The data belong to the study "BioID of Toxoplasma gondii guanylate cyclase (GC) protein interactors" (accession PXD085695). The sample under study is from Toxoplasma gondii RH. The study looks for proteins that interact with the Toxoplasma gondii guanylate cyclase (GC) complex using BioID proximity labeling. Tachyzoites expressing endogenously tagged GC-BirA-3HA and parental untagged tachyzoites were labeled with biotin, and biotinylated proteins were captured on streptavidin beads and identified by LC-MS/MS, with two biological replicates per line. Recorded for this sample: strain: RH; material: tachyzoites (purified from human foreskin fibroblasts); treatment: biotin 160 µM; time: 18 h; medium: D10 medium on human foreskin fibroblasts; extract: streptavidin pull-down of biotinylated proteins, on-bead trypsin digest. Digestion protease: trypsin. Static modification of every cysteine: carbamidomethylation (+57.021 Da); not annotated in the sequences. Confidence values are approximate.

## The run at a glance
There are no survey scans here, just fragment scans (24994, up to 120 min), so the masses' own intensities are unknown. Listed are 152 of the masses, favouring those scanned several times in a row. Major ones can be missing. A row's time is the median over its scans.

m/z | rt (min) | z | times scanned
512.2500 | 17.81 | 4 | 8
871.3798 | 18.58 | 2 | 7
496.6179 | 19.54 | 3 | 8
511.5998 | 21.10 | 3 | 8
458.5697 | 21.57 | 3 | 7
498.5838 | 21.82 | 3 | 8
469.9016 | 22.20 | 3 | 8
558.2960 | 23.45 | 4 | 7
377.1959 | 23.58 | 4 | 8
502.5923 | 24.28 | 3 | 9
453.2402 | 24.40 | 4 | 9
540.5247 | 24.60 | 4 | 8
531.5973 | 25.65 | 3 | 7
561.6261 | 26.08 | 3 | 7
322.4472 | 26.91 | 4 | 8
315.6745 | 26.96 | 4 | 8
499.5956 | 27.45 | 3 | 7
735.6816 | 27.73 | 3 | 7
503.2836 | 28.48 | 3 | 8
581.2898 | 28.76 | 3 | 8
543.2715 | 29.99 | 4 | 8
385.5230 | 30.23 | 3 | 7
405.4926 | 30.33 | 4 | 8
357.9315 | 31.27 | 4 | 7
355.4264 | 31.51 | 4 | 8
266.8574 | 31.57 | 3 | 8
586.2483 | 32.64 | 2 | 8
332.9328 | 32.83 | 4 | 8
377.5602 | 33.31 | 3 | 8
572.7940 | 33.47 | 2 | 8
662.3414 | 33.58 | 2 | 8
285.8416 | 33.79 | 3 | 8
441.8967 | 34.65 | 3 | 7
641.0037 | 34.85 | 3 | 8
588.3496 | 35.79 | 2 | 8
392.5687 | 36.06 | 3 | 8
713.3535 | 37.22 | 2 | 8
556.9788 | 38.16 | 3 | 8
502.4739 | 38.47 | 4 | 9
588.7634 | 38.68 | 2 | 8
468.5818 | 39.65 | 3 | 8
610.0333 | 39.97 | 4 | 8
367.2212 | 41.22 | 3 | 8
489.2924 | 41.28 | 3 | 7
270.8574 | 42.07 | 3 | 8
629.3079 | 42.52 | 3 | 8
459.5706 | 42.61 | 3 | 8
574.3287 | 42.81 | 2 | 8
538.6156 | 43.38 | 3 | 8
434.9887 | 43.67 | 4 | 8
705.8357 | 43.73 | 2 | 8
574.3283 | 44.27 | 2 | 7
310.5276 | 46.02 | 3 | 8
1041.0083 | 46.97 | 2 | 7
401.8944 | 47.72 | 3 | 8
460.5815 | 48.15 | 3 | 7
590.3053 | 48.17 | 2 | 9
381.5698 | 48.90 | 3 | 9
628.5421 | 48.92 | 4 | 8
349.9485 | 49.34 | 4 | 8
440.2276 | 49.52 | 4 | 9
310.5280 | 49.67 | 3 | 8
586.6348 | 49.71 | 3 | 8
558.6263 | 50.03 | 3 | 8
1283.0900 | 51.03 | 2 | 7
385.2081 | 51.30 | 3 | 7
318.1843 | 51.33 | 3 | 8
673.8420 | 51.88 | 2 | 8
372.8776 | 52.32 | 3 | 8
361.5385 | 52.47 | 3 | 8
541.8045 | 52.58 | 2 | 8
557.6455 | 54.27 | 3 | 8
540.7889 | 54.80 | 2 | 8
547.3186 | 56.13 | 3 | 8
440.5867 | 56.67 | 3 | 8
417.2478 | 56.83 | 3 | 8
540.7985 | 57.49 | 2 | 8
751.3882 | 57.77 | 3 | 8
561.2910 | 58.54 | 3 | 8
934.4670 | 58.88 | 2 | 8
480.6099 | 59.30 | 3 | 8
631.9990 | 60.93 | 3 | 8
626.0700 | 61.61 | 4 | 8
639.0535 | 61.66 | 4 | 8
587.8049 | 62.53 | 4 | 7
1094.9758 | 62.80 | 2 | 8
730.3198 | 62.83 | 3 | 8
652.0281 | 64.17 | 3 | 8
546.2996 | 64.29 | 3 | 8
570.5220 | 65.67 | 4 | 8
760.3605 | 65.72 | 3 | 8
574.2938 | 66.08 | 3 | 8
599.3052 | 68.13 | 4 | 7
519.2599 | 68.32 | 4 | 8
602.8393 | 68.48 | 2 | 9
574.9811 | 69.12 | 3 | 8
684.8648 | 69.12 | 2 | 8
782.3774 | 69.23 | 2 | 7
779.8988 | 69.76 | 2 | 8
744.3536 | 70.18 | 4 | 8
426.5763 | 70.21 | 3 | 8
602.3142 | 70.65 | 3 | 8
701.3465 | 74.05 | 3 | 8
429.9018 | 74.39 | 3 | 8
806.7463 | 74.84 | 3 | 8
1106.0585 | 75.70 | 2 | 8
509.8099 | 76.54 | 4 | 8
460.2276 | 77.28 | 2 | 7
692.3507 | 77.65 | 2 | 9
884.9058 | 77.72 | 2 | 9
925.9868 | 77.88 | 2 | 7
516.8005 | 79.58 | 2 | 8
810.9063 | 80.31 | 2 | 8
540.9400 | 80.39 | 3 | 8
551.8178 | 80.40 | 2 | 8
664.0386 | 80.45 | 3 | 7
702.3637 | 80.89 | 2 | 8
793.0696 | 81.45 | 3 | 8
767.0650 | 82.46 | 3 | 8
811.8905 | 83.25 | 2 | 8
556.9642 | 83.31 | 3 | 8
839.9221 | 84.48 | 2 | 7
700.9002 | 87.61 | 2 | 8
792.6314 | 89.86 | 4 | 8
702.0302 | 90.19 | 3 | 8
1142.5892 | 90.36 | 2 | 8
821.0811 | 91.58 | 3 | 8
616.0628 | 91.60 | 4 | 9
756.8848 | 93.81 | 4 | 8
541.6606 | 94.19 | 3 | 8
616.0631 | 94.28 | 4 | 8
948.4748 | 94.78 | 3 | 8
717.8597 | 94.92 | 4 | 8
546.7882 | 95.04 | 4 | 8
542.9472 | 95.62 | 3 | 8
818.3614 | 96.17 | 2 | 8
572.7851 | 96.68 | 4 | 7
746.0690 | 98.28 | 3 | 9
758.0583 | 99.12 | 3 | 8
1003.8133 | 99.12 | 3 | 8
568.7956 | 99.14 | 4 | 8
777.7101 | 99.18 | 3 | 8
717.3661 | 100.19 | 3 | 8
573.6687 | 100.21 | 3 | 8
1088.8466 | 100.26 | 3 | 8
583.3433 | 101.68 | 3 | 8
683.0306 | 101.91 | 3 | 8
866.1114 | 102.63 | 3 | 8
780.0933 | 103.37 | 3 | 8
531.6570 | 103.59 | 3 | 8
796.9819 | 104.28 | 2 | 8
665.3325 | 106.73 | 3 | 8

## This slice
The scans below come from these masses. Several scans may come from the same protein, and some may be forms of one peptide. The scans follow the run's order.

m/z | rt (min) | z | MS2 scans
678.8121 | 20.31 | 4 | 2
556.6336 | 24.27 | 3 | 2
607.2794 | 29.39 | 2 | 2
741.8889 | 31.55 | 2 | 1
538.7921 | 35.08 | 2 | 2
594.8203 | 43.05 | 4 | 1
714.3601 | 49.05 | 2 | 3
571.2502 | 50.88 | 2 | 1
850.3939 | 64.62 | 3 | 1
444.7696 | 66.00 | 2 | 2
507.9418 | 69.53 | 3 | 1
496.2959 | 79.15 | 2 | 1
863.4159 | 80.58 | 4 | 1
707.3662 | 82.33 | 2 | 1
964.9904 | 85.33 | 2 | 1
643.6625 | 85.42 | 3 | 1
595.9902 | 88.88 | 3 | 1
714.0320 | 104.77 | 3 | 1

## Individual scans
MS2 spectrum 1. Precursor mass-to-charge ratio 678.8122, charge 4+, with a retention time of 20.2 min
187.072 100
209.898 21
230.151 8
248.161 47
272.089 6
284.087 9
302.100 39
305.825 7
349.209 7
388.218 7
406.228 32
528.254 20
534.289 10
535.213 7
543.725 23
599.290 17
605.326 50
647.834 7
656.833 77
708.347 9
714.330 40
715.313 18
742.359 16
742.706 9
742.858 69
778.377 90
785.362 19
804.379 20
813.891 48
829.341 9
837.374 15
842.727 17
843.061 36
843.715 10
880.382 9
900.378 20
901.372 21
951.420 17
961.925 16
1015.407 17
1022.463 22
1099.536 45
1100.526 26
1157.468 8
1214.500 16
Top hit: DADGEERQNAAAGDGRPGPQDAQGTTK, probability 99%
Source protein: Helicase associated domain (Ha2) protein (TGRH88_008120, A0A7J6KEY8)
Ion assignments:
187.072 → b2
230.151 → y2-H2O
248.161 → y2
284.087 → b3-H2O
302.100 → b3
349.209 → y3
388.218 → y4-H2O
406.228 → y4
528.254 → int(ERQN)
534.289 → y5
535.213 → b10-NH3^2+
543.725 → b10^2+
605.326 → y6
647.834 → y13-H2O^2+
656.833 → y13^2+
742.359 → y22^3+
742.858 → y15^2+
778.377 → y16^2+
804.379 → y24^3+
813.891 → y17^2+
842.727 → y25^3+
843.061 → y25^3+ 13C
901.372 → b8
1015.407 → b9
1099.536 → y11
1157.468 → b11

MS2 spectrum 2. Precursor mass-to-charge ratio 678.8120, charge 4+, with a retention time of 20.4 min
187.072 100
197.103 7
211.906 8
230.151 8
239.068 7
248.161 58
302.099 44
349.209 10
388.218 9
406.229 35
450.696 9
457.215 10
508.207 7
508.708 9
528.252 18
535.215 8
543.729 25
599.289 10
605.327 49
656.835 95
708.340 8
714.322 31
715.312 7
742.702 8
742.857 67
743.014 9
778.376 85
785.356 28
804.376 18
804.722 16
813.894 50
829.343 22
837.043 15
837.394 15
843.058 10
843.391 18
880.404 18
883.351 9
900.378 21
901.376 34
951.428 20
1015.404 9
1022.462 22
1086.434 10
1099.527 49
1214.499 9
Same precursor as scan 1 and at about the same time. The peaks in common include scan 1's y4, y6, y11, y13^2+, y15^2+, y16^2+, y17^2+ and y24^3+.
Top hit: DADGEERQNAAAGDGRPGPQDAQGTTK, probability 99%
Source protein: Helicase associated domain (Ha2) protein (TGRH88_008120, A0A7J6KEY8)
Ion assignments:
187.072 → b2
230.151 → y2-H2O
248.161 → y2
302.099 → b3
349.209 → y3
388.218 → y4-H2O
406.229 → y4
508.207 → b9^2+
508.708 → b9^2+ 13C
528.252 → int(ERQN)
535.215 → b10-NH3^2+
543.729 → b10^2+
605.327 → y6
656.835 → y13^2+
742.857 → y15^2+
778.376 → y16^2+
804.376 → y24^3+
813.894 → y17^2+
883.351 → b8-H2O
901.376 → b8
1015.404 → b9
1086.434 → b10
1099.527 → y11

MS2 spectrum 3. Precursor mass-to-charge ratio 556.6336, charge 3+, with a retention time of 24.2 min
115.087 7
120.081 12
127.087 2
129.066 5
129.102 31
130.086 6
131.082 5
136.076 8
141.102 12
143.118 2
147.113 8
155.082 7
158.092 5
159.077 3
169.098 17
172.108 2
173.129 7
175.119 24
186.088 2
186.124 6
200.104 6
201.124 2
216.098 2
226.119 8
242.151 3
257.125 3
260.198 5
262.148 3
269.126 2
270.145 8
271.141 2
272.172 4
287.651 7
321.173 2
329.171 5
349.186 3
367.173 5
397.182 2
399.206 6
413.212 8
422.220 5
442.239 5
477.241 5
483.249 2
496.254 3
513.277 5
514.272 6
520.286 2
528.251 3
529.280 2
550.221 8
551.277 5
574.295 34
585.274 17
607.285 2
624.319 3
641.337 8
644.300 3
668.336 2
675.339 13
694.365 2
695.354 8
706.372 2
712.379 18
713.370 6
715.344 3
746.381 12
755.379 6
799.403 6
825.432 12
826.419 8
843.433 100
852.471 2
Top hit: GKNAAAQALPATPQSSR, probability 99%
Source protein: Helicase associated domain (Ha2) protein (TGRH88_008120, A0A7J6KEY8)
Ion assignments:
158.092 → y1-NH3
169.098 → b2-NH3
172.108 → int(AQ-CO)
175.119 → y1
186.088 → int(NA)
186.124 → b2
200.104 → int(AQ)
216.098 → int(QS)
226.119 → int(PQ)
257.125 → int(NAA)
262.148 → y2
270.145 → int(PAT)
271.141 → int(AAQ)
272.172 → a3
287.651 → y5^2+
321.173 → b7^2+
329.171 → y6-H2O^2+
349.186 → y3
413.212 → y8-H2O^2+
422.220 → y8^2+
442.239 → b5
477.241 → y4
496.254 → b6-NH3
513.277 → b6
574.295 → y5
641.337 → b7
675.339 → y6
694.365 → b8-H2O
695.354 → b8-NH3
712.379 → b8
746.381 → y7
825.432 → y8-H2O
843.433 → y8

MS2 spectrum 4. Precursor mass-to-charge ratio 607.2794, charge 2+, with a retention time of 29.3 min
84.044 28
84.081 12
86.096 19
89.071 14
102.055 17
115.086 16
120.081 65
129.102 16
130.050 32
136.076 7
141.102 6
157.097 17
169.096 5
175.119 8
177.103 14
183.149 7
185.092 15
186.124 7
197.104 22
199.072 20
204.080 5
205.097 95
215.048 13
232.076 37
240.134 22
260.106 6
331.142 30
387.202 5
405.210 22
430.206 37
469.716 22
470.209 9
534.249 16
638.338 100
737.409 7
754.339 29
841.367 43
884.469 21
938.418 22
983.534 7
Top hit: FGAPSGYEGSGGK, probability 99%
Source protein: Helicase associated domain (Ha2) protein (TGRH88_008120, A0A7J6KEY8)
Ion assignments:
84.044 → imm E-H2O
84.081 → imm K-NH3
102.055 → imm E
120.081 → imm F
129.102 → y1-H2O
136.076 → imm Y
177.103 → a2
186.124 → y2-H2O
205.097 → b2
387.202 → y5-H2O
405.210 → y5
469.716 → y10^2+
534.249 → y6
754.339 → y8
841.367 → y9
938.418 → y10
Apparently also in the isolation window: ACVFVPHTAGR (2+), giving y1 175.119, b2 232.076, b3 331.142, y6 638.338, y7 737.409, y8 884.469

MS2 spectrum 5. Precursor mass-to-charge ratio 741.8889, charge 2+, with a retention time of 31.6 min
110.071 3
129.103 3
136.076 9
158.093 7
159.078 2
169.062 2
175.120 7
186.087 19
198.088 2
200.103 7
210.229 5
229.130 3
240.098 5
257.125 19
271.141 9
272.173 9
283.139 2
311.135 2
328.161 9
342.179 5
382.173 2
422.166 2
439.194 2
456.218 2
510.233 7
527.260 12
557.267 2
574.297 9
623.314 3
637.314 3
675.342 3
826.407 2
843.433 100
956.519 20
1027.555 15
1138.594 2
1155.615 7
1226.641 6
Against scan 3, this peptide measures about 185.12 Da lighter. The peaks in common include scan 3's y1, y5, y6 and y8. Shifted by that mass: scan 3's b5 to 257.125 (b3 here), b6 to 328.161 (b4 here), b7 to 456.218 (b5 here), b8 to 527.260 (b6 here).
Top hit: NAAAQALPATPQSSR, probability 99%
Source protein: Helicase associated domain (Ha2) protein (TGRH88_008120, A0A7J6KEY8)
Ion assignments:
158.093 → a2
169.062 → b2-NH3
175.120 → y1
186.087 → b2
200.103 → int(AQ)
229.130 → a3
240.098 → b3-NH3
257.125 → b3
271.141 → int(AAQ)
311.135 → b4-NH3
328.161 → b4
342.179 → int(AAAQ)
439.194 → b5-NH3
456.218 → b5
510.233 → b6-NH3
527.260 → b6
557.267 → y5-NH3
574.297 → y5
623.314 → b7-NH3
675.342 → y6
826.407 → y8-NH3
843.433 → y8
956.519 → y9
1027.555 → y10
1138.594 → y11-NH3
1155.615 → y11
1226.641 → y12

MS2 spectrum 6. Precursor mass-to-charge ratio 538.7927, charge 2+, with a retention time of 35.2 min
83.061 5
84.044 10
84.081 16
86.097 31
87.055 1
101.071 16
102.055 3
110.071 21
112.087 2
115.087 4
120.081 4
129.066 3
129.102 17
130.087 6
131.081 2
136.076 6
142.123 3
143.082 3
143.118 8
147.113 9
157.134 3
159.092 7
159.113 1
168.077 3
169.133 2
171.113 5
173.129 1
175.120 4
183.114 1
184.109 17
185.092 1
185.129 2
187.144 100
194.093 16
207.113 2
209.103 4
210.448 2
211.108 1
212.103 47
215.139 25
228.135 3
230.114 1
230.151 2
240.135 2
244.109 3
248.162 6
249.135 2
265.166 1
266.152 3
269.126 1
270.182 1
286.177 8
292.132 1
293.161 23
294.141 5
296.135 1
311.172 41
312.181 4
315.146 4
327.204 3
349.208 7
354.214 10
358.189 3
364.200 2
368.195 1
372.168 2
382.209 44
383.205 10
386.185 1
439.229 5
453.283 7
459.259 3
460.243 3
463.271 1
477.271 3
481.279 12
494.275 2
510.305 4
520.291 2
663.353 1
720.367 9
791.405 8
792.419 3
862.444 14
Top hit: TLAAGWQTTK, probability 99%
Source protein: Helicase associated domain (Ha2) protein (TGRH88_008120, A0A7J6KEY8)
Ion assignments:
84.044 → imm Q-NH3
84.081 → imm K-NH3
86.097 → imm L/I
101.071 → imm Q
129.102 → y1-H2O
130.087 → y1-NH3
147.113 → y1
159.092 → imm W
187.144 → a2
215.139 → b2
230.151 → y2-H2O
248.162 → y2
286.177 → b3
315.146 → int(AGW)
349.208 → y3
372.168 → int(GWQ)
386.185 → int(AAGW)
459.259 → y4-H2O
460.243 → y4-NH3
477.271 → y4
663.353 → y5
720.367 → y6
791.405 → y7
862.444 → y8

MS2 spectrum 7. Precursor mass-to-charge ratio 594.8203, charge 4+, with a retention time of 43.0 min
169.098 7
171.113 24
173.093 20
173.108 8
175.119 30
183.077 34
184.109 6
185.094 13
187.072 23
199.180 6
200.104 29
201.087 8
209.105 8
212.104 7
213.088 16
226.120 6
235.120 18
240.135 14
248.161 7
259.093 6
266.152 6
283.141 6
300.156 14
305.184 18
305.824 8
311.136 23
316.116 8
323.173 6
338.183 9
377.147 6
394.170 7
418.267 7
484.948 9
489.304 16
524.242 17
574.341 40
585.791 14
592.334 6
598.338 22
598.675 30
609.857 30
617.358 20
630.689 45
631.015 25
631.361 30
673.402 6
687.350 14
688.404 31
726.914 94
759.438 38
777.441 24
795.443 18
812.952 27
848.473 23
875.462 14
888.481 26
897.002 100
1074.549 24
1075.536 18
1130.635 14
Top hit: EAQTGPPAATPHAPVRPAGPLGAGR, probability 99%
Source protein: Helicase associated domain (Ha2) protein (TGRH88_008120, A0A7J6KEY8)
Ion assignments:
169.098 → int(PA)
171.113 → int(LG)
173.093 → a2
175.119 → y1
183.077 → b2-H2O
200.104 → int(AQ)
201.087 → b2
209.105 → int(HA)
226.120 → int(PAG)
235.120 → int(PH)
240.135 → int(PAA)
266.152 → int(PPA)
311.136 → b3-H2O
323.173 → int(GPPA)
484.948 → y15^3+
574.341 → y12^2+
598.338 → y19^3+
598.675 → y19^3+ 13C
609.857 → y13^2+
630.689 → y20^3+
726.914 → y15^2+
777.441 → y16^2+
795.443 → y9
812.952 → y17^2+
848.473 → y18^2+
875.462 → b18^2+
888.481 → y19-NH3^2+
897.002 → y19^2+
1130.635 → y12-NH3

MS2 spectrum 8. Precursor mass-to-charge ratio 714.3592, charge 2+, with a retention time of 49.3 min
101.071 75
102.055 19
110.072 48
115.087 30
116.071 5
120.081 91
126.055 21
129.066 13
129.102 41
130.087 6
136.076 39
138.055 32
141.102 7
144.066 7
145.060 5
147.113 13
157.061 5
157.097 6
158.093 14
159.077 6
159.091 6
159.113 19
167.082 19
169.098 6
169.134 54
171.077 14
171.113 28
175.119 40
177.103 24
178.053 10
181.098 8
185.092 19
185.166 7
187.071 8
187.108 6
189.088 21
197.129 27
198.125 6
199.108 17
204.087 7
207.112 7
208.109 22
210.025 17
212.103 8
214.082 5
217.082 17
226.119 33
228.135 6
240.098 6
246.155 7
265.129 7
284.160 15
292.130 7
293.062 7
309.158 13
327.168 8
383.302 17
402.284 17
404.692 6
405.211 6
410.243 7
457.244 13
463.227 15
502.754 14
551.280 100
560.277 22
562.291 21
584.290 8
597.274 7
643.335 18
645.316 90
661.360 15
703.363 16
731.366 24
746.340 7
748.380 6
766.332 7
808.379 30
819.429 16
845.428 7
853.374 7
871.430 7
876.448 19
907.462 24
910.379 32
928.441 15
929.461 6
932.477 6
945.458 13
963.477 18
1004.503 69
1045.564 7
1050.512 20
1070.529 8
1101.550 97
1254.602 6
Top hit: TPQPPVYPMNAGR, probability 99%
Source protein: Helicase associated domain (Ha2) protein (TGRH88_008120, A0A7J6KEY8)
Ion assignments:
101.071 → imm Q
136.076 → imm Y
158.093 → y1-NH3
171.113 → a2
175.119 → y1
181.098 → b2-H2O
199.108 → b2
309.158 → b3-H2O
327.168 → b3
404.692 → y7^2+
457.244 → int(PPVY)
502.754 → y9^2+
551.280 → y10^2+
645.316 → y6
808.379 → y7
1004.503 → y9
1101.550 → y10

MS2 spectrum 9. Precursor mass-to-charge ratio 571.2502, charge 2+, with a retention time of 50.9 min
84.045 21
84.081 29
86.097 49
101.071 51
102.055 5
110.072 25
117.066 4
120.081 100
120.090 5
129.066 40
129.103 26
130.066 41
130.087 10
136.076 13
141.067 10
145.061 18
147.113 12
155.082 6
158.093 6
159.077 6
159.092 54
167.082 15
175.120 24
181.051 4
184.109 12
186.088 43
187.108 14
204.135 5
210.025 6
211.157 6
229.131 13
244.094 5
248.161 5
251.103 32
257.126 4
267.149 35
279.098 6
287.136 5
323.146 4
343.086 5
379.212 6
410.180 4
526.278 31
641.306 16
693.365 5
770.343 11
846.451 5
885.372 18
Top hit: GAGADEDFGFR, probability 99%
Source protein: Helicase associated domain (Ha2) protein (TGRH88_008120, A0A7J6KEY8)
Ion assignments:
84.045 → imm E-H2O
101.071 → a2
102.055 → imm E
120.081 → imm F
129.066 → b2
158.093 → a3
175.120 → y1
186.088 → b3
229.131 → a4
244.094 → int(GAD)
257.126 → b4
379.212 → y3
526.278 → y4
641.306 → y5
770.343 → y6
885.372 → y7

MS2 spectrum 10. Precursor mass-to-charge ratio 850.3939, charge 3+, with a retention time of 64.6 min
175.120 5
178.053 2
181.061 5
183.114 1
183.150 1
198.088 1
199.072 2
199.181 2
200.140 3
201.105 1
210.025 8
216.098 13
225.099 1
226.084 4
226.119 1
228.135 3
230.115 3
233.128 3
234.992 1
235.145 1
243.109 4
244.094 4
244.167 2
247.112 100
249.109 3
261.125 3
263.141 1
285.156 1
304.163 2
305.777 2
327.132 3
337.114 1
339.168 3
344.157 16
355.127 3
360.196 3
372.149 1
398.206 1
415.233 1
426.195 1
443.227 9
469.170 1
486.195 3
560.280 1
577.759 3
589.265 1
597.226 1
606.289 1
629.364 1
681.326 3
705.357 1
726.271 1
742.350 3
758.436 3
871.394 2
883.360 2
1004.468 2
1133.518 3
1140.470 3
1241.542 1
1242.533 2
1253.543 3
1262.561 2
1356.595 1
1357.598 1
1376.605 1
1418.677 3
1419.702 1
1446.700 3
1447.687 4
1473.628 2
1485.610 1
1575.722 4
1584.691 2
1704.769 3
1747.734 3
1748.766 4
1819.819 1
Top hit: SQQVYVEDNRQVEENQNELPM, probability 99%
Source protein: Casein kinase I (Q6QNM1)
Ion assignments:
198.088 → b2-H2O
199.072 → b2-NH3
200.140 → int(QV-CO)
216.098 → b2
226.084 → int(EN-H2O)
228.135 → int(QV)
235.145 → int(VY-CO)
243.109 → int(NQ)
244.094 → int(EN)
247.112 → y2
263.141 → int(VY)
327.132 → b3-NH3
344.157 → b3
360.196 → y3
372.149 → int(ENQ)
415.233 → a4
426.195 → b4-NH3
443.227 → b4
486.195 → int(ENQN)
589.265 → b5-NH3
606.289 → b5
705.357 → b6
1446.700 → b12

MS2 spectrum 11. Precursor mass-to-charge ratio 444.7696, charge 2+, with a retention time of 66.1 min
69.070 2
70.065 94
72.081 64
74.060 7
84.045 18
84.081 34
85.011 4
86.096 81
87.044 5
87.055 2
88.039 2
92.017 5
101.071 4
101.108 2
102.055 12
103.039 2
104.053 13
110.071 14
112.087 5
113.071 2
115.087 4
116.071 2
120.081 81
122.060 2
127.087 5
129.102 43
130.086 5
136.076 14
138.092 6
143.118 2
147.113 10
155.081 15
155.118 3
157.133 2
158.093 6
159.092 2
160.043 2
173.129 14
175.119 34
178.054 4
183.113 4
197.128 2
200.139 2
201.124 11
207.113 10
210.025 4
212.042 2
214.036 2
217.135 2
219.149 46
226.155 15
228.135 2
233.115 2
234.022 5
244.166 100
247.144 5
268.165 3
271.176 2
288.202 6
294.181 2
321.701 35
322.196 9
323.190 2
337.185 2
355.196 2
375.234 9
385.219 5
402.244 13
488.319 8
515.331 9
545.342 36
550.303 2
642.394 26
Top hit: VFPGLSIR, probability 99%
Source protein: Helicase associated domain (Ha2) protein (TGRH88_008120, A0A7J6KEY8)
Ion assignments:
70.065 → imm P
72.081 → imm V
86.096 → imm L/I
112.087 → imm R-NH3
120.081 → imm F
127.087 → int(PG-CO)
155.081 → int(PG)
158.093 → y1-NH3
173.129 → int(LS-CO)
175.119 → y1
183.113 → int(LS-H2O)
201.124 → int(LS)
219.149 → a2
247.144 → b2
268.165 → int(PGL)
271.176 → y2-NH3
288.202 → y2
321.701 → y6^2+
355.196 → int(PGLS)
375.234 → y3
488.319 → y4
545.342 → y5
642.394 → y6

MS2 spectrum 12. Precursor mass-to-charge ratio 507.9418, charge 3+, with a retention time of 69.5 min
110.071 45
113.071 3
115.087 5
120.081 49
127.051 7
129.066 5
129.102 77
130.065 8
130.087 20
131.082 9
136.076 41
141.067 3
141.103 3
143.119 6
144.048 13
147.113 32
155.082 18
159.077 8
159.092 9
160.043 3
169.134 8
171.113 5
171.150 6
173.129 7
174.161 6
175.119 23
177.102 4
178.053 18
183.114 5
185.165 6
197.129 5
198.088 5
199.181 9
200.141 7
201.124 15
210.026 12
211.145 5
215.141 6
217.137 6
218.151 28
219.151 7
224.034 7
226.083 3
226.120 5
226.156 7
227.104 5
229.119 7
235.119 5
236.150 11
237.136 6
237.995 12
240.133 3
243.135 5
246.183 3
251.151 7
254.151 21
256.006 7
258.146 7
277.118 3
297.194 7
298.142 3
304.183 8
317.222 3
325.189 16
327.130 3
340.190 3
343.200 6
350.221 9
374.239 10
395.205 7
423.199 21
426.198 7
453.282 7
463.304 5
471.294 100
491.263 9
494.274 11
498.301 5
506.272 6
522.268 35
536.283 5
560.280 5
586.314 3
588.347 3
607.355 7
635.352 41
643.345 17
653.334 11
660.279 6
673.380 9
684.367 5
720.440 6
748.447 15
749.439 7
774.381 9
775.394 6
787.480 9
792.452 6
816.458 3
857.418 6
Top hit: GDIHVLLMGDPGVAK, probability 99%
Source protein: DNA helicase (BN1205_060010, V4ZAT4)
Ion assignments:
110.071 → imm H
129.102 → y1-H2O
130.087 → y1-NH3
147.113 → y1
200.141 → y2-H2O
201.124 → y2-NH3
218.151 → y2
236.150 → y5^2+
254.151 → int(PGV)
258.146 → a3
317.222 → y3
325.189 → int(PGVA)
327.130 → int(GDPG)
350.221 → int(IHV)
374.239 → y4
395.205 → a4
423.199 → b4
463.304 → int(IHVL)
471.294 → y5
494.274 → a5
522.268 → b5
586.314 → y6
607.355 → a6
635.352 → b6
643.345 → y7
774.381 → y8

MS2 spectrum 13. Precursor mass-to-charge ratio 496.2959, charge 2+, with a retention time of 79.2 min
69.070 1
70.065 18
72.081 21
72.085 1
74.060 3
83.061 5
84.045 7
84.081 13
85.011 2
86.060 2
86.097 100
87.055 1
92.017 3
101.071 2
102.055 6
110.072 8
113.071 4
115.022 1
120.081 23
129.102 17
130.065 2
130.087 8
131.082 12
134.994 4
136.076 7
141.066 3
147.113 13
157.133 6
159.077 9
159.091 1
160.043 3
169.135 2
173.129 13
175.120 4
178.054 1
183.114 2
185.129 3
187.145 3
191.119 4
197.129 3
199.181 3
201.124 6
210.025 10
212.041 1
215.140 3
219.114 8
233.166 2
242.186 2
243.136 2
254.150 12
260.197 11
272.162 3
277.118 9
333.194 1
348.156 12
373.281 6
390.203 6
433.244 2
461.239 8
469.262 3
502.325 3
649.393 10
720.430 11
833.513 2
Top hit: ASLAFEILK, probability 99%
Source protein: DNA helicase (BN1205_060010, V4ZAT4)
Ion assignments:
84.045 → imm E-H2O
84.081 → imm K-NH3
86.097 → imm L/I
102.055 → imm E
120.081 → imm F
129.102 → y1-H2O
130.087 → y1-NH3
131.082 → a2
141.066 → b2-H2O
147.113 → y1
157.133 → int(LA-CO)
159.077 → b2
173.129 → int(SL-CO)
183.114 → int(SL-H2O)
185.129 → int(LA)
191.119 → int(AF-CO)
201.124 → int(SL)
215.140 → int(EI-CO)
219.114 → int(AF)
242.186 → y2-H2O
243.136 → int(EI)
254.150 → b3-H2O
260.197 → y2
272.162 → b3
277.118 → int(FE)
348.156 → int(AFE)
373.281 → y3
390.203 → int(FEI)
461.239 → int(LAFE)
502.325 → y4
649.393 → y5
720.430 → y6
833.513 → y7

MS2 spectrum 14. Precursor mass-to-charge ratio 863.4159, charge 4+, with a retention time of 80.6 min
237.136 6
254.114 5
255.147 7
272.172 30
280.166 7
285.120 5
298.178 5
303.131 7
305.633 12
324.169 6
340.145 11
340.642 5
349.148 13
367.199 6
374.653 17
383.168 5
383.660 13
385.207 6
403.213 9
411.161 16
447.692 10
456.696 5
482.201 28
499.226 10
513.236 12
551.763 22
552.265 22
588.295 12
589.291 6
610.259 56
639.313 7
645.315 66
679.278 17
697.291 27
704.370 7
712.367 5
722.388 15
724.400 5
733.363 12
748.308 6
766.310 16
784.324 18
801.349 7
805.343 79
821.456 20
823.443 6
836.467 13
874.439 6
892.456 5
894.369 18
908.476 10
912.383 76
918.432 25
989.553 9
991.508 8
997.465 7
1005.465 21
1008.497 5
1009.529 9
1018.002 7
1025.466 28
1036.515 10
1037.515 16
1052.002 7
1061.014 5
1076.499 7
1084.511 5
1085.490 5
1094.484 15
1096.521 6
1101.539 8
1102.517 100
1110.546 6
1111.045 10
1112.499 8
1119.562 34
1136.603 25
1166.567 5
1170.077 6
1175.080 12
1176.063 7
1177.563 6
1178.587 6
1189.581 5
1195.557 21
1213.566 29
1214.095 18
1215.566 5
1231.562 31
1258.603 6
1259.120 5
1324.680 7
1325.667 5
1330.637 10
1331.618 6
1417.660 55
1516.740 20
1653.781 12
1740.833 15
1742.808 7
Top hit: HGSEAQSSQLSTPSSLLSHVSVEPSLCGGQMPR, probability 99%
Source protein: Helicase associated domain (Ha2) protein (TGRH88_008120, A0A7J6KEY8)
Ion assignments:
237.136 → int(HV)
255.147 → y2-NH3
272.172 → y2
280.166 → int(PSL-H2O)
285.120 → int(QSS-H2O)
298.178 → int(PSL)
303.131 → int(QSS)
305.633 → b6^2+
324.169 → int(SHV)
340.145 → b7-H2O^2+
349.148 → b7^2+
383.168 → a4
383.660 → b8-H2O^2+
385.207 → int(PSSL)
403.213 → y3
411.161 → b4
447.692 → b9-H2O^2+
456.696 → b9^2+
482.201 → b5
513.236 → b10^2+
551.763 → y10^2+
552.265 → y10^2+ 13C
588.295 → y5
610.259 → b6
645.315 → y6
679.278 → b7-H2O
697.291 → b7
766.310 → b8-H2O
784.324 → b8
805.343 → y7
894.369 → b9-H2O
912.383 → b9
918.432 → y8
1005.465 → y9
1008.497 → b20-H2O^2+
1025.466 → b10
1052.002 → b21-H2O^2+
1061.014 → b21^2+
1084.511 → y10-H2O
1085.490 → y10-NH3
1094.484 → b11-H2O
1101.539 → b22-H2O^2+
1102.517 → y10
1110.546 → b22^2+
1111.045 → y21-NH3^2+
1112.499 → b11
1119.562 → y21^2+
1166.567 → b23-NH3^2+
1170.077 → y22^2+
1175.080 → b23^2+
1231.562 → y11
1258.603 → b25-NH3^2+
1325.667 → y25-NH3^2+
1330.637 → y12
1417.660 → y13
1516.740 → y14
1653.781 → y15
1740.833 → y16

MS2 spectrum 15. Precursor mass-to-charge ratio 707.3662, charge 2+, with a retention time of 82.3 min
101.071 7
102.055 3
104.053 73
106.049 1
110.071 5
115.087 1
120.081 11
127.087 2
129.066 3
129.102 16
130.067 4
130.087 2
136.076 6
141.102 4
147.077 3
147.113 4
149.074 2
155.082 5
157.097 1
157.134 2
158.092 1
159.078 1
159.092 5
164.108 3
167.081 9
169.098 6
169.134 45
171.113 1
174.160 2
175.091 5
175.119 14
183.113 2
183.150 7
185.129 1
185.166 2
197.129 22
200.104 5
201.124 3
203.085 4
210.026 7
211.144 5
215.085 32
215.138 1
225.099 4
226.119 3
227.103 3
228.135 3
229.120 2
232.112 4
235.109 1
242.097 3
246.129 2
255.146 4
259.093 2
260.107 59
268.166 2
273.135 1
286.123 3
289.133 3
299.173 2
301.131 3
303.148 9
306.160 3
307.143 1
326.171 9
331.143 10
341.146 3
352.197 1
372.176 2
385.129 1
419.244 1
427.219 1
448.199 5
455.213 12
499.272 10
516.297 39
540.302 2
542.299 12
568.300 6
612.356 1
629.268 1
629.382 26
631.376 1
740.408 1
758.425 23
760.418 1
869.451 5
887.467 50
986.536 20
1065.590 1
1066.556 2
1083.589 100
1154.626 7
Top hit: GAMAPVEELPIMR, probability 99%
Source protein: Helicase associated domain (Ha2) protein (TGRH88_008120, A0A7J6KEY8)
Ion assignments:
101.071 → a2
102.055 → imm E
104.053 → imm M
129.066 → b2
141.102 → int(AP-CO)
158.092 → y1-NH3
169.098 → int(AP)
169.134 → int(PV-CO)
175.091 → int(AM-CO)
175.119 → y1
183.150 → int(LP-CO)
197.129 → int(PV)
201.124 → int(VE-CO)
203.085 → int(AM)
211.144 → int(LP)
229.120 → int(VE)
232.112 → a3
242.097 → b3-H2O
259.093 → int(EE)
260.107 → b3
268.166 → int(APV)
289.133 → y2-NH3
303.148 → a4
306.160 → y2
326.171 → int(PVE)
331.143 → b4
372.176 → int(EEL)
419.244 → y3
455.213 → int(PVEE)
499.272 → y4-NH3
516.297 → y4
542.299 → y9^2+
568.300 → int(PVEEL)
612.356 → y5-NH3
629.382 → y5
740.408 → y6-H2O
758.425 → y6
869.451 → y7-H2O
887.467 → y7
986.536 → y8
1066.556 → y9-NH3
1083.589 → y9
1154.626 → y10

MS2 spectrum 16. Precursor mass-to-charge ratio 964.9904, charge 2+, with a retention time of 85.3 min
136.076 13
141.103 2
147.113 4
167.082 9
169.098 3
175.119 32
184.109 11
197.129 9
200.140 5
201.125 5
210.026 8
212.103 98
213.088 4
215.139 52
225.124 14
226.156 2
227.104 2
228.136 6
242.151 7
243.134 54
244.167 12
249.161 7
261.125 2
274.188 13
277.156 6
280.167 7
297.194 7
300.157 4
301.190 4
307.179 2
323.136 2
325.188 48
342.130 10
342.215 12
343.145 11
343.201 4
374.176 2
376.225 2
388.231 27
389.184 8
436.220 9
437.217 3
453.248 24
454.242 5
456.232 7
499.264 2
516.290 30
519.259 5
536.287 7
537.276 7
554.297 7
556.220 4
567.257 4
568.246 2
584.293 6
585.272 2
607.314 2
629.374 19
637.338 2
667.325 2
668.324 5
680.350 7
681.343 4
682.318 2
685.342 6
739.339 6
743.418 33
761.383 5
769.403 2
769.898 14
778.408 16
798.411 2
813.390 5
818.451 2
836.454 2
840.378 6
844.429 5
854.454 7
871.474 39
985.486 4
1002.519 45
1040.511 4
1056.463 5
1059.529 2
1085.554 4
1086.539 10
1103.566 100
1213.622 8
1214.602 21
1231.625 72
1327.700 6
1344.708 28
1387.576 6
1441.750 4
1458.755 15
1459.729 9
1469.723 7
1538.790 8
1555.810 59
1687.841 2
Top hit: ELMPNLQTMQNLQNVR, probability 99%
Source protein: Helicase associated domain (Ha2) protein (TGRH88_008120, A0A7J6KEY8)
Ion assignments:
175.119 → y1
184.109 → int(PN-CO)
200.140 → int(NL-CO)
212.103 → int(PN)
215.139 → a2
225.124 → b2-H2O
228.136 → int(NL)
242.151 → int(LQ)
243.134 → b2
274.188 → y2
325.188 → int(PNL)
343.145 → int(MPN)
343.201 → int(LQT)
374.176 → b3
388.231 → y3
453.248 → int(PNLQ)
456.232 → int(LMPN)
499.264 → y4-NH3
516.290 → y4
554.297 → int(PNLQT)
567.257 → b5-H2O
568.246 → b5-NH3
585.272 → b5
607.314 → y10-H2O^2+
629.374 → y5
680.350 → b6-H2O
743.418 → y6
769.403 → y13-H2O^2+
769.898 → y13-NH3^2+
778.408 → y13^2+
854.454 → y7-NH3
871.474 → y7
985.486 → y8-NH3
1002.519 → y8
1085.554 → y9-H2O
1086.539 → y9-NH3
1103.566 → y9
1213.622 → y10-H2O
1214.602 → y10-NH3
1231.625 → y10
1344.708 → y11
1458.755 → y12
1538.790 → y13-NH3
1555.810 → y13

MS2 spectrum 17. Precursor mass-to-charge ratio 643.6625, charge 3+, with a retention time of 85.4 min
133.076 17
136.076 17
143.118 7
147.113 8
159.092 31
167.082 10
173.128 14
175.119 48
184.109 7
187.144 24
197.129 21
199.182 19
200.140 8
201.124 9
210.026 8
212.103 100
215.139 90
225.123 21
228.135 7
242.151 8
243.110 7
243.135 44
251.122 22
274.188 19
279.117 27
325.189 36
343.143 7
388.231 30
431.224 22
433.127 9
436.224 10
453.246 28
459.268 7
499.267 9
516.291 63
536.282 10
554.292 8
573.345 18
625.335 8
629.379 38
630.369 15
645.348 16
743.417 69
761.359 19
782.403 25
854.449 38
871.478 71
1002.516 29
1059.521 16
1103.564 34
Same neutral mass as scan 16, in a different charge state and at about the same time. Recurring here: scan 16's y2, y3, y4, y5, y6, y7, y8 and y9.
Top hit: ELMPNLQTMQNLQNVR, probability 99%
Source protein: Helicase associated domain (Ha2) protein (TGRH88_008120, A0A7J6KEY8)
Ion assignments:
175.119 → y1
184.109 → int(PN-CO)
200.140 → int(NL-CO)
212.103 → int(PN)
215.139 → a2
225.123 → b2-H2O
228.135 → int(NL)
242.151 → int(LQ)
243.110 → int(QN)
243.135 → b2
274.188 → y2
325.189 → int(PNL)
343.143 → int(MPN)
388.231 → y3
453.246 → int(PNLQ)
499.267 → y4-NH3
516.291 → y4
554.292 → int(PNLQT)
629.379 → y5
743.417 → y6
854.449 → y7-NH3
871.478 → y7
1002.516 → y8
1103.564 → y9

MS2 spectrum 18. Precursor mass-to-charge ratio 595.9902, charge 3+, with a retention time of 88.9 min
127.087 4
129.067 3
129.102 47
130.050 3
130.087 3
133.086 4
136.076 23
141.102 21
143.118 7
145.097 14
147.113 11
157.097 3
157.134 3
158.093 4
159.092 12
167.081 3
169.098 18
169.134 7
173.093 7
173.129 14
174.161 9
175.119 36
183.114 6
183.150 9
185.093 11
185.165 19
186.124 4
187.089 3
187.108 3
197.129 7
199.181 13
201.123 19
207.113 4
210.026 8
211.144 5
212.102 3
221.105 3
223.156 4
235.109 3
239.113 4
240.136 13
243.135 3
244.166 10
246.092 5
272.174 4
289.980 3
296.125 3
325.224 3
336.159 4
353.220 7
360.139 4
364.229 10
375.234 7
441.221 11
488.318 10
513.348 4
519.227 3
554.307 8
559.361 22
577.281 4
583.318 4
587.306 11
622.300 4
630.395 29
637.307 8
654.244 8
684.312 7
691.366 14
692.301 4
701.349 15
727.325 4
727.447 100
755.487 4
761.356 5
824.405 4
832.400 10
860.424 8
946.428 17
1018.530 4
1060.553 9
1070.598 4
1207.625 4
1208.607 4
Top hit: KPMMVNMNLPAALLSR, probability 99%
Source protein: DNA helicase (BN1205_060010, V4ZAT4)
Ion assignments:
158.093 → y1-NH3
175.119 → y1
240.136 → int(PAA)
353.220 → int(LPAA)
364.229 → y7^2+
375.234 → y3
488.318 → y4
559.361 → y5
587.306 → b5
630.395 → y6
684.312 → b6-NH3
701.349 → b6
727.447 → y7
832.400 → b7
946.428 → b8

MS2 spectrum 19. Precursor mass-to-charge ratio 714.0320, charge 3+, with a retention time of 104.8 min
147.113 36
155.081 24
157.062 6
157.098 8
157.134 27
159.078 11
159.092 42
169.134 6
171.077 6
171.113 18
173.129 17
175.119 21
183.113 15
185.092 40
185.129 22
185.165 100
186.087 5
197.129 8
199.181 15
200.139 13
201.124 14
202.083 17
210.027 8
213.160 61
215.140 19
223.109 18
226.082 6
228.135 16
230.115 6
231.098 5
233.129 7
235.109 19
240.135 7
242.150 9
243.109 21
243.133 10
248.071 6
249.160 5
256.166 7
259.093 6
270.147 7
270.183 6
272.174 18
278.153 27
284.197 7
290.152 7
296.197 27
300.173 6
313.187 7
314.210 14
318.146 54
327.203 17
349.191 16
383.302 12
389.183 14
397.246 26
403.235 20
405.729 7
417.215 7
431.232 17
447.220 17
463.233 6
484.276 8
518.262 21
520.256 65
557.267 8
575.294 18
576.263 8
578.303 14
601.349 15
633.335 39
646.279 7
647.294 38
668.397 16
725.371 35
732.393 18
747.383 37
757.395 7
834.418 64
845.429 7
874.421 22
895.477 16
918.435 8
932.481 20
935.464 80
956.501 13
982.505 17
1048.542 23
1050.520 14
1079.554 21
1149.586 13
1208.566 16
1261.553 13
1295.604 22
Top hit: VLTTPGYLSCLTSNLGNAMK, probability 99%
Source protein: Helicase associated domain (Ha2) protein (TGRH88_008120, A0A7J6KEY8)
Ion assignments:
147.113 → y1
185.165 → a2
213.160 → b2
243.109 → int(GNA)
278.153 → y2
296.197 → b3-H2O
314.210 → b3
318.146 → int(PGY)
349.191 → y3
397.246 → b4-H2O
431.232 → int(PGYL)
463.233 → y4
518.262 → int(PGYLS)
520.256 → y5
633.335 → y6
732.393 → b7
747.383 → y7
834.418 → y8
918.435 → y9-NH3
935.464 → y9
1048.542 → y10
1208.566 → y11
1295.604 → y12
Apparently also in the isolation window: VAIAALEVLEEENLAENADK (3+), giving b2 171.113, b3 284.197, y4 447.220, y5 576.263, b7 668.397, y11 1261.553

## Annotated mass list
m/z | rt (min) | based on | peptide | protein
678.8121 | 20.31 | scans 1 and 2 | DADGEERQNAAAGDGRPGPQDAQGTTK | Helicase associated domain (Ha2) protein (A0A7J6KEY8)
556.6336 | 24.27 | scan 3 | GKNAAAQALPATPQSSR | Helicase associated domain (Ha2) protein (A0A7J6KEY8)
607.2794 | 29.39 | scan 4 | FGAPSGYEGSGGK | Helicase associated domain (Ha2) protein (A0A7J6KEY8)
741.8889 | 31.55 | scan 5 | NAAAQALPATPQSSR | Helicase associated domain (Ha2) protein (A0A7J6KEY8)
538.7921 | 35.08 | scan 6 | TLAAGWQTTK | Helicase associated domain (Ha2) protein (A0A7J6KEY8)
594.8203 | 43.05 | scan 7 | EAQTGPPAATPHAPVRPAGPLGAGR | Helicase associated domain (Ha2) protein (A0A7J6KEY8)
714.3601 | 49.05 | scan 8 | TPQPPVYPMNAGR | Helicase associated domain (Ha2) protein (A0A7J6KEY8)
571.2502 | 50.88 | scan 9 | GAGADEDFGFR | Helicase associated domain (Ha2) protein (A0A7J6KEY8)
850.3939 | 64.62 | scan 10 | SQQVYVEDNRQVEENQNELPM | Casein kinase I (Q6QNM1)
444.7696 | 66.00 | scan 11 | VFPGLSIR | Helicase associated domain (Ha2) protein (A0A7J6KEY8)
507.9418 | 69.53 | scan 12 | GDIHVLLMGDPGVAK | DNA helicase (V4ZAT4)
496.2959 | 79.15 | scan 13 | ASLAFEILK | DNA helicase (V4ZAT4)
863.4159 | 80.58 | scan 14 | HGSEAQSSQLSTPSSLLSHVSVEPSLCGGQMPR | Helicase associated domain (Ha2) protein (A0A7J6KEY8)
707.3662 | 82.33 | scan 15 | GAMAPVEELPIMR | Helicase associated domain (Ha2) protein (A0A7J6KEY8)
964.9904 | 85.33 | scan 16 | ELMPNLQTMQNLQNVR | Helicase associated domain (Ha2) protein (A0A7J6KEY8)
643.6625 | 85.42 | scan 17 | ELMPNLQTMQNLQNVR | Helicase associated domain (Ha2) protein (A0A7J6KEY8)
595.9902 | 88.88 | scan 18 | KPMMVNMNLPAALLSR | DNA helicase (V4ZAT4)
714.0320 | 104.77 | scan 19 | VLTTPGYLSCLTSNLGNAMK | Helicase associated domain (Ha2) protein (A0A7J6KEY8)

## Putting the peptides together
- Scans 1, 2, 3, 4, 5, 6, 7, 8, 9, 11, 14, 15, 16, 17 and 19: 13 peptides of Helicase associated domain (Ha2) protein (TGRH88_008120, A0A7J6KEY8). These scans cover residues 181-238, 273-285, 555-564, 799-806, 851-877, 1347-1357, 1471-1483, 1800-1819, 1900-1912, 1939-1955 and 2211-2226 of its 2234 residues.
- Scans 12, 13 and 18: 3 peptides of DNA helicase (BN1205_060010, V4ZAT4). These scans cover residues 461-475, 587-602 and 780-788 of its 864 residues.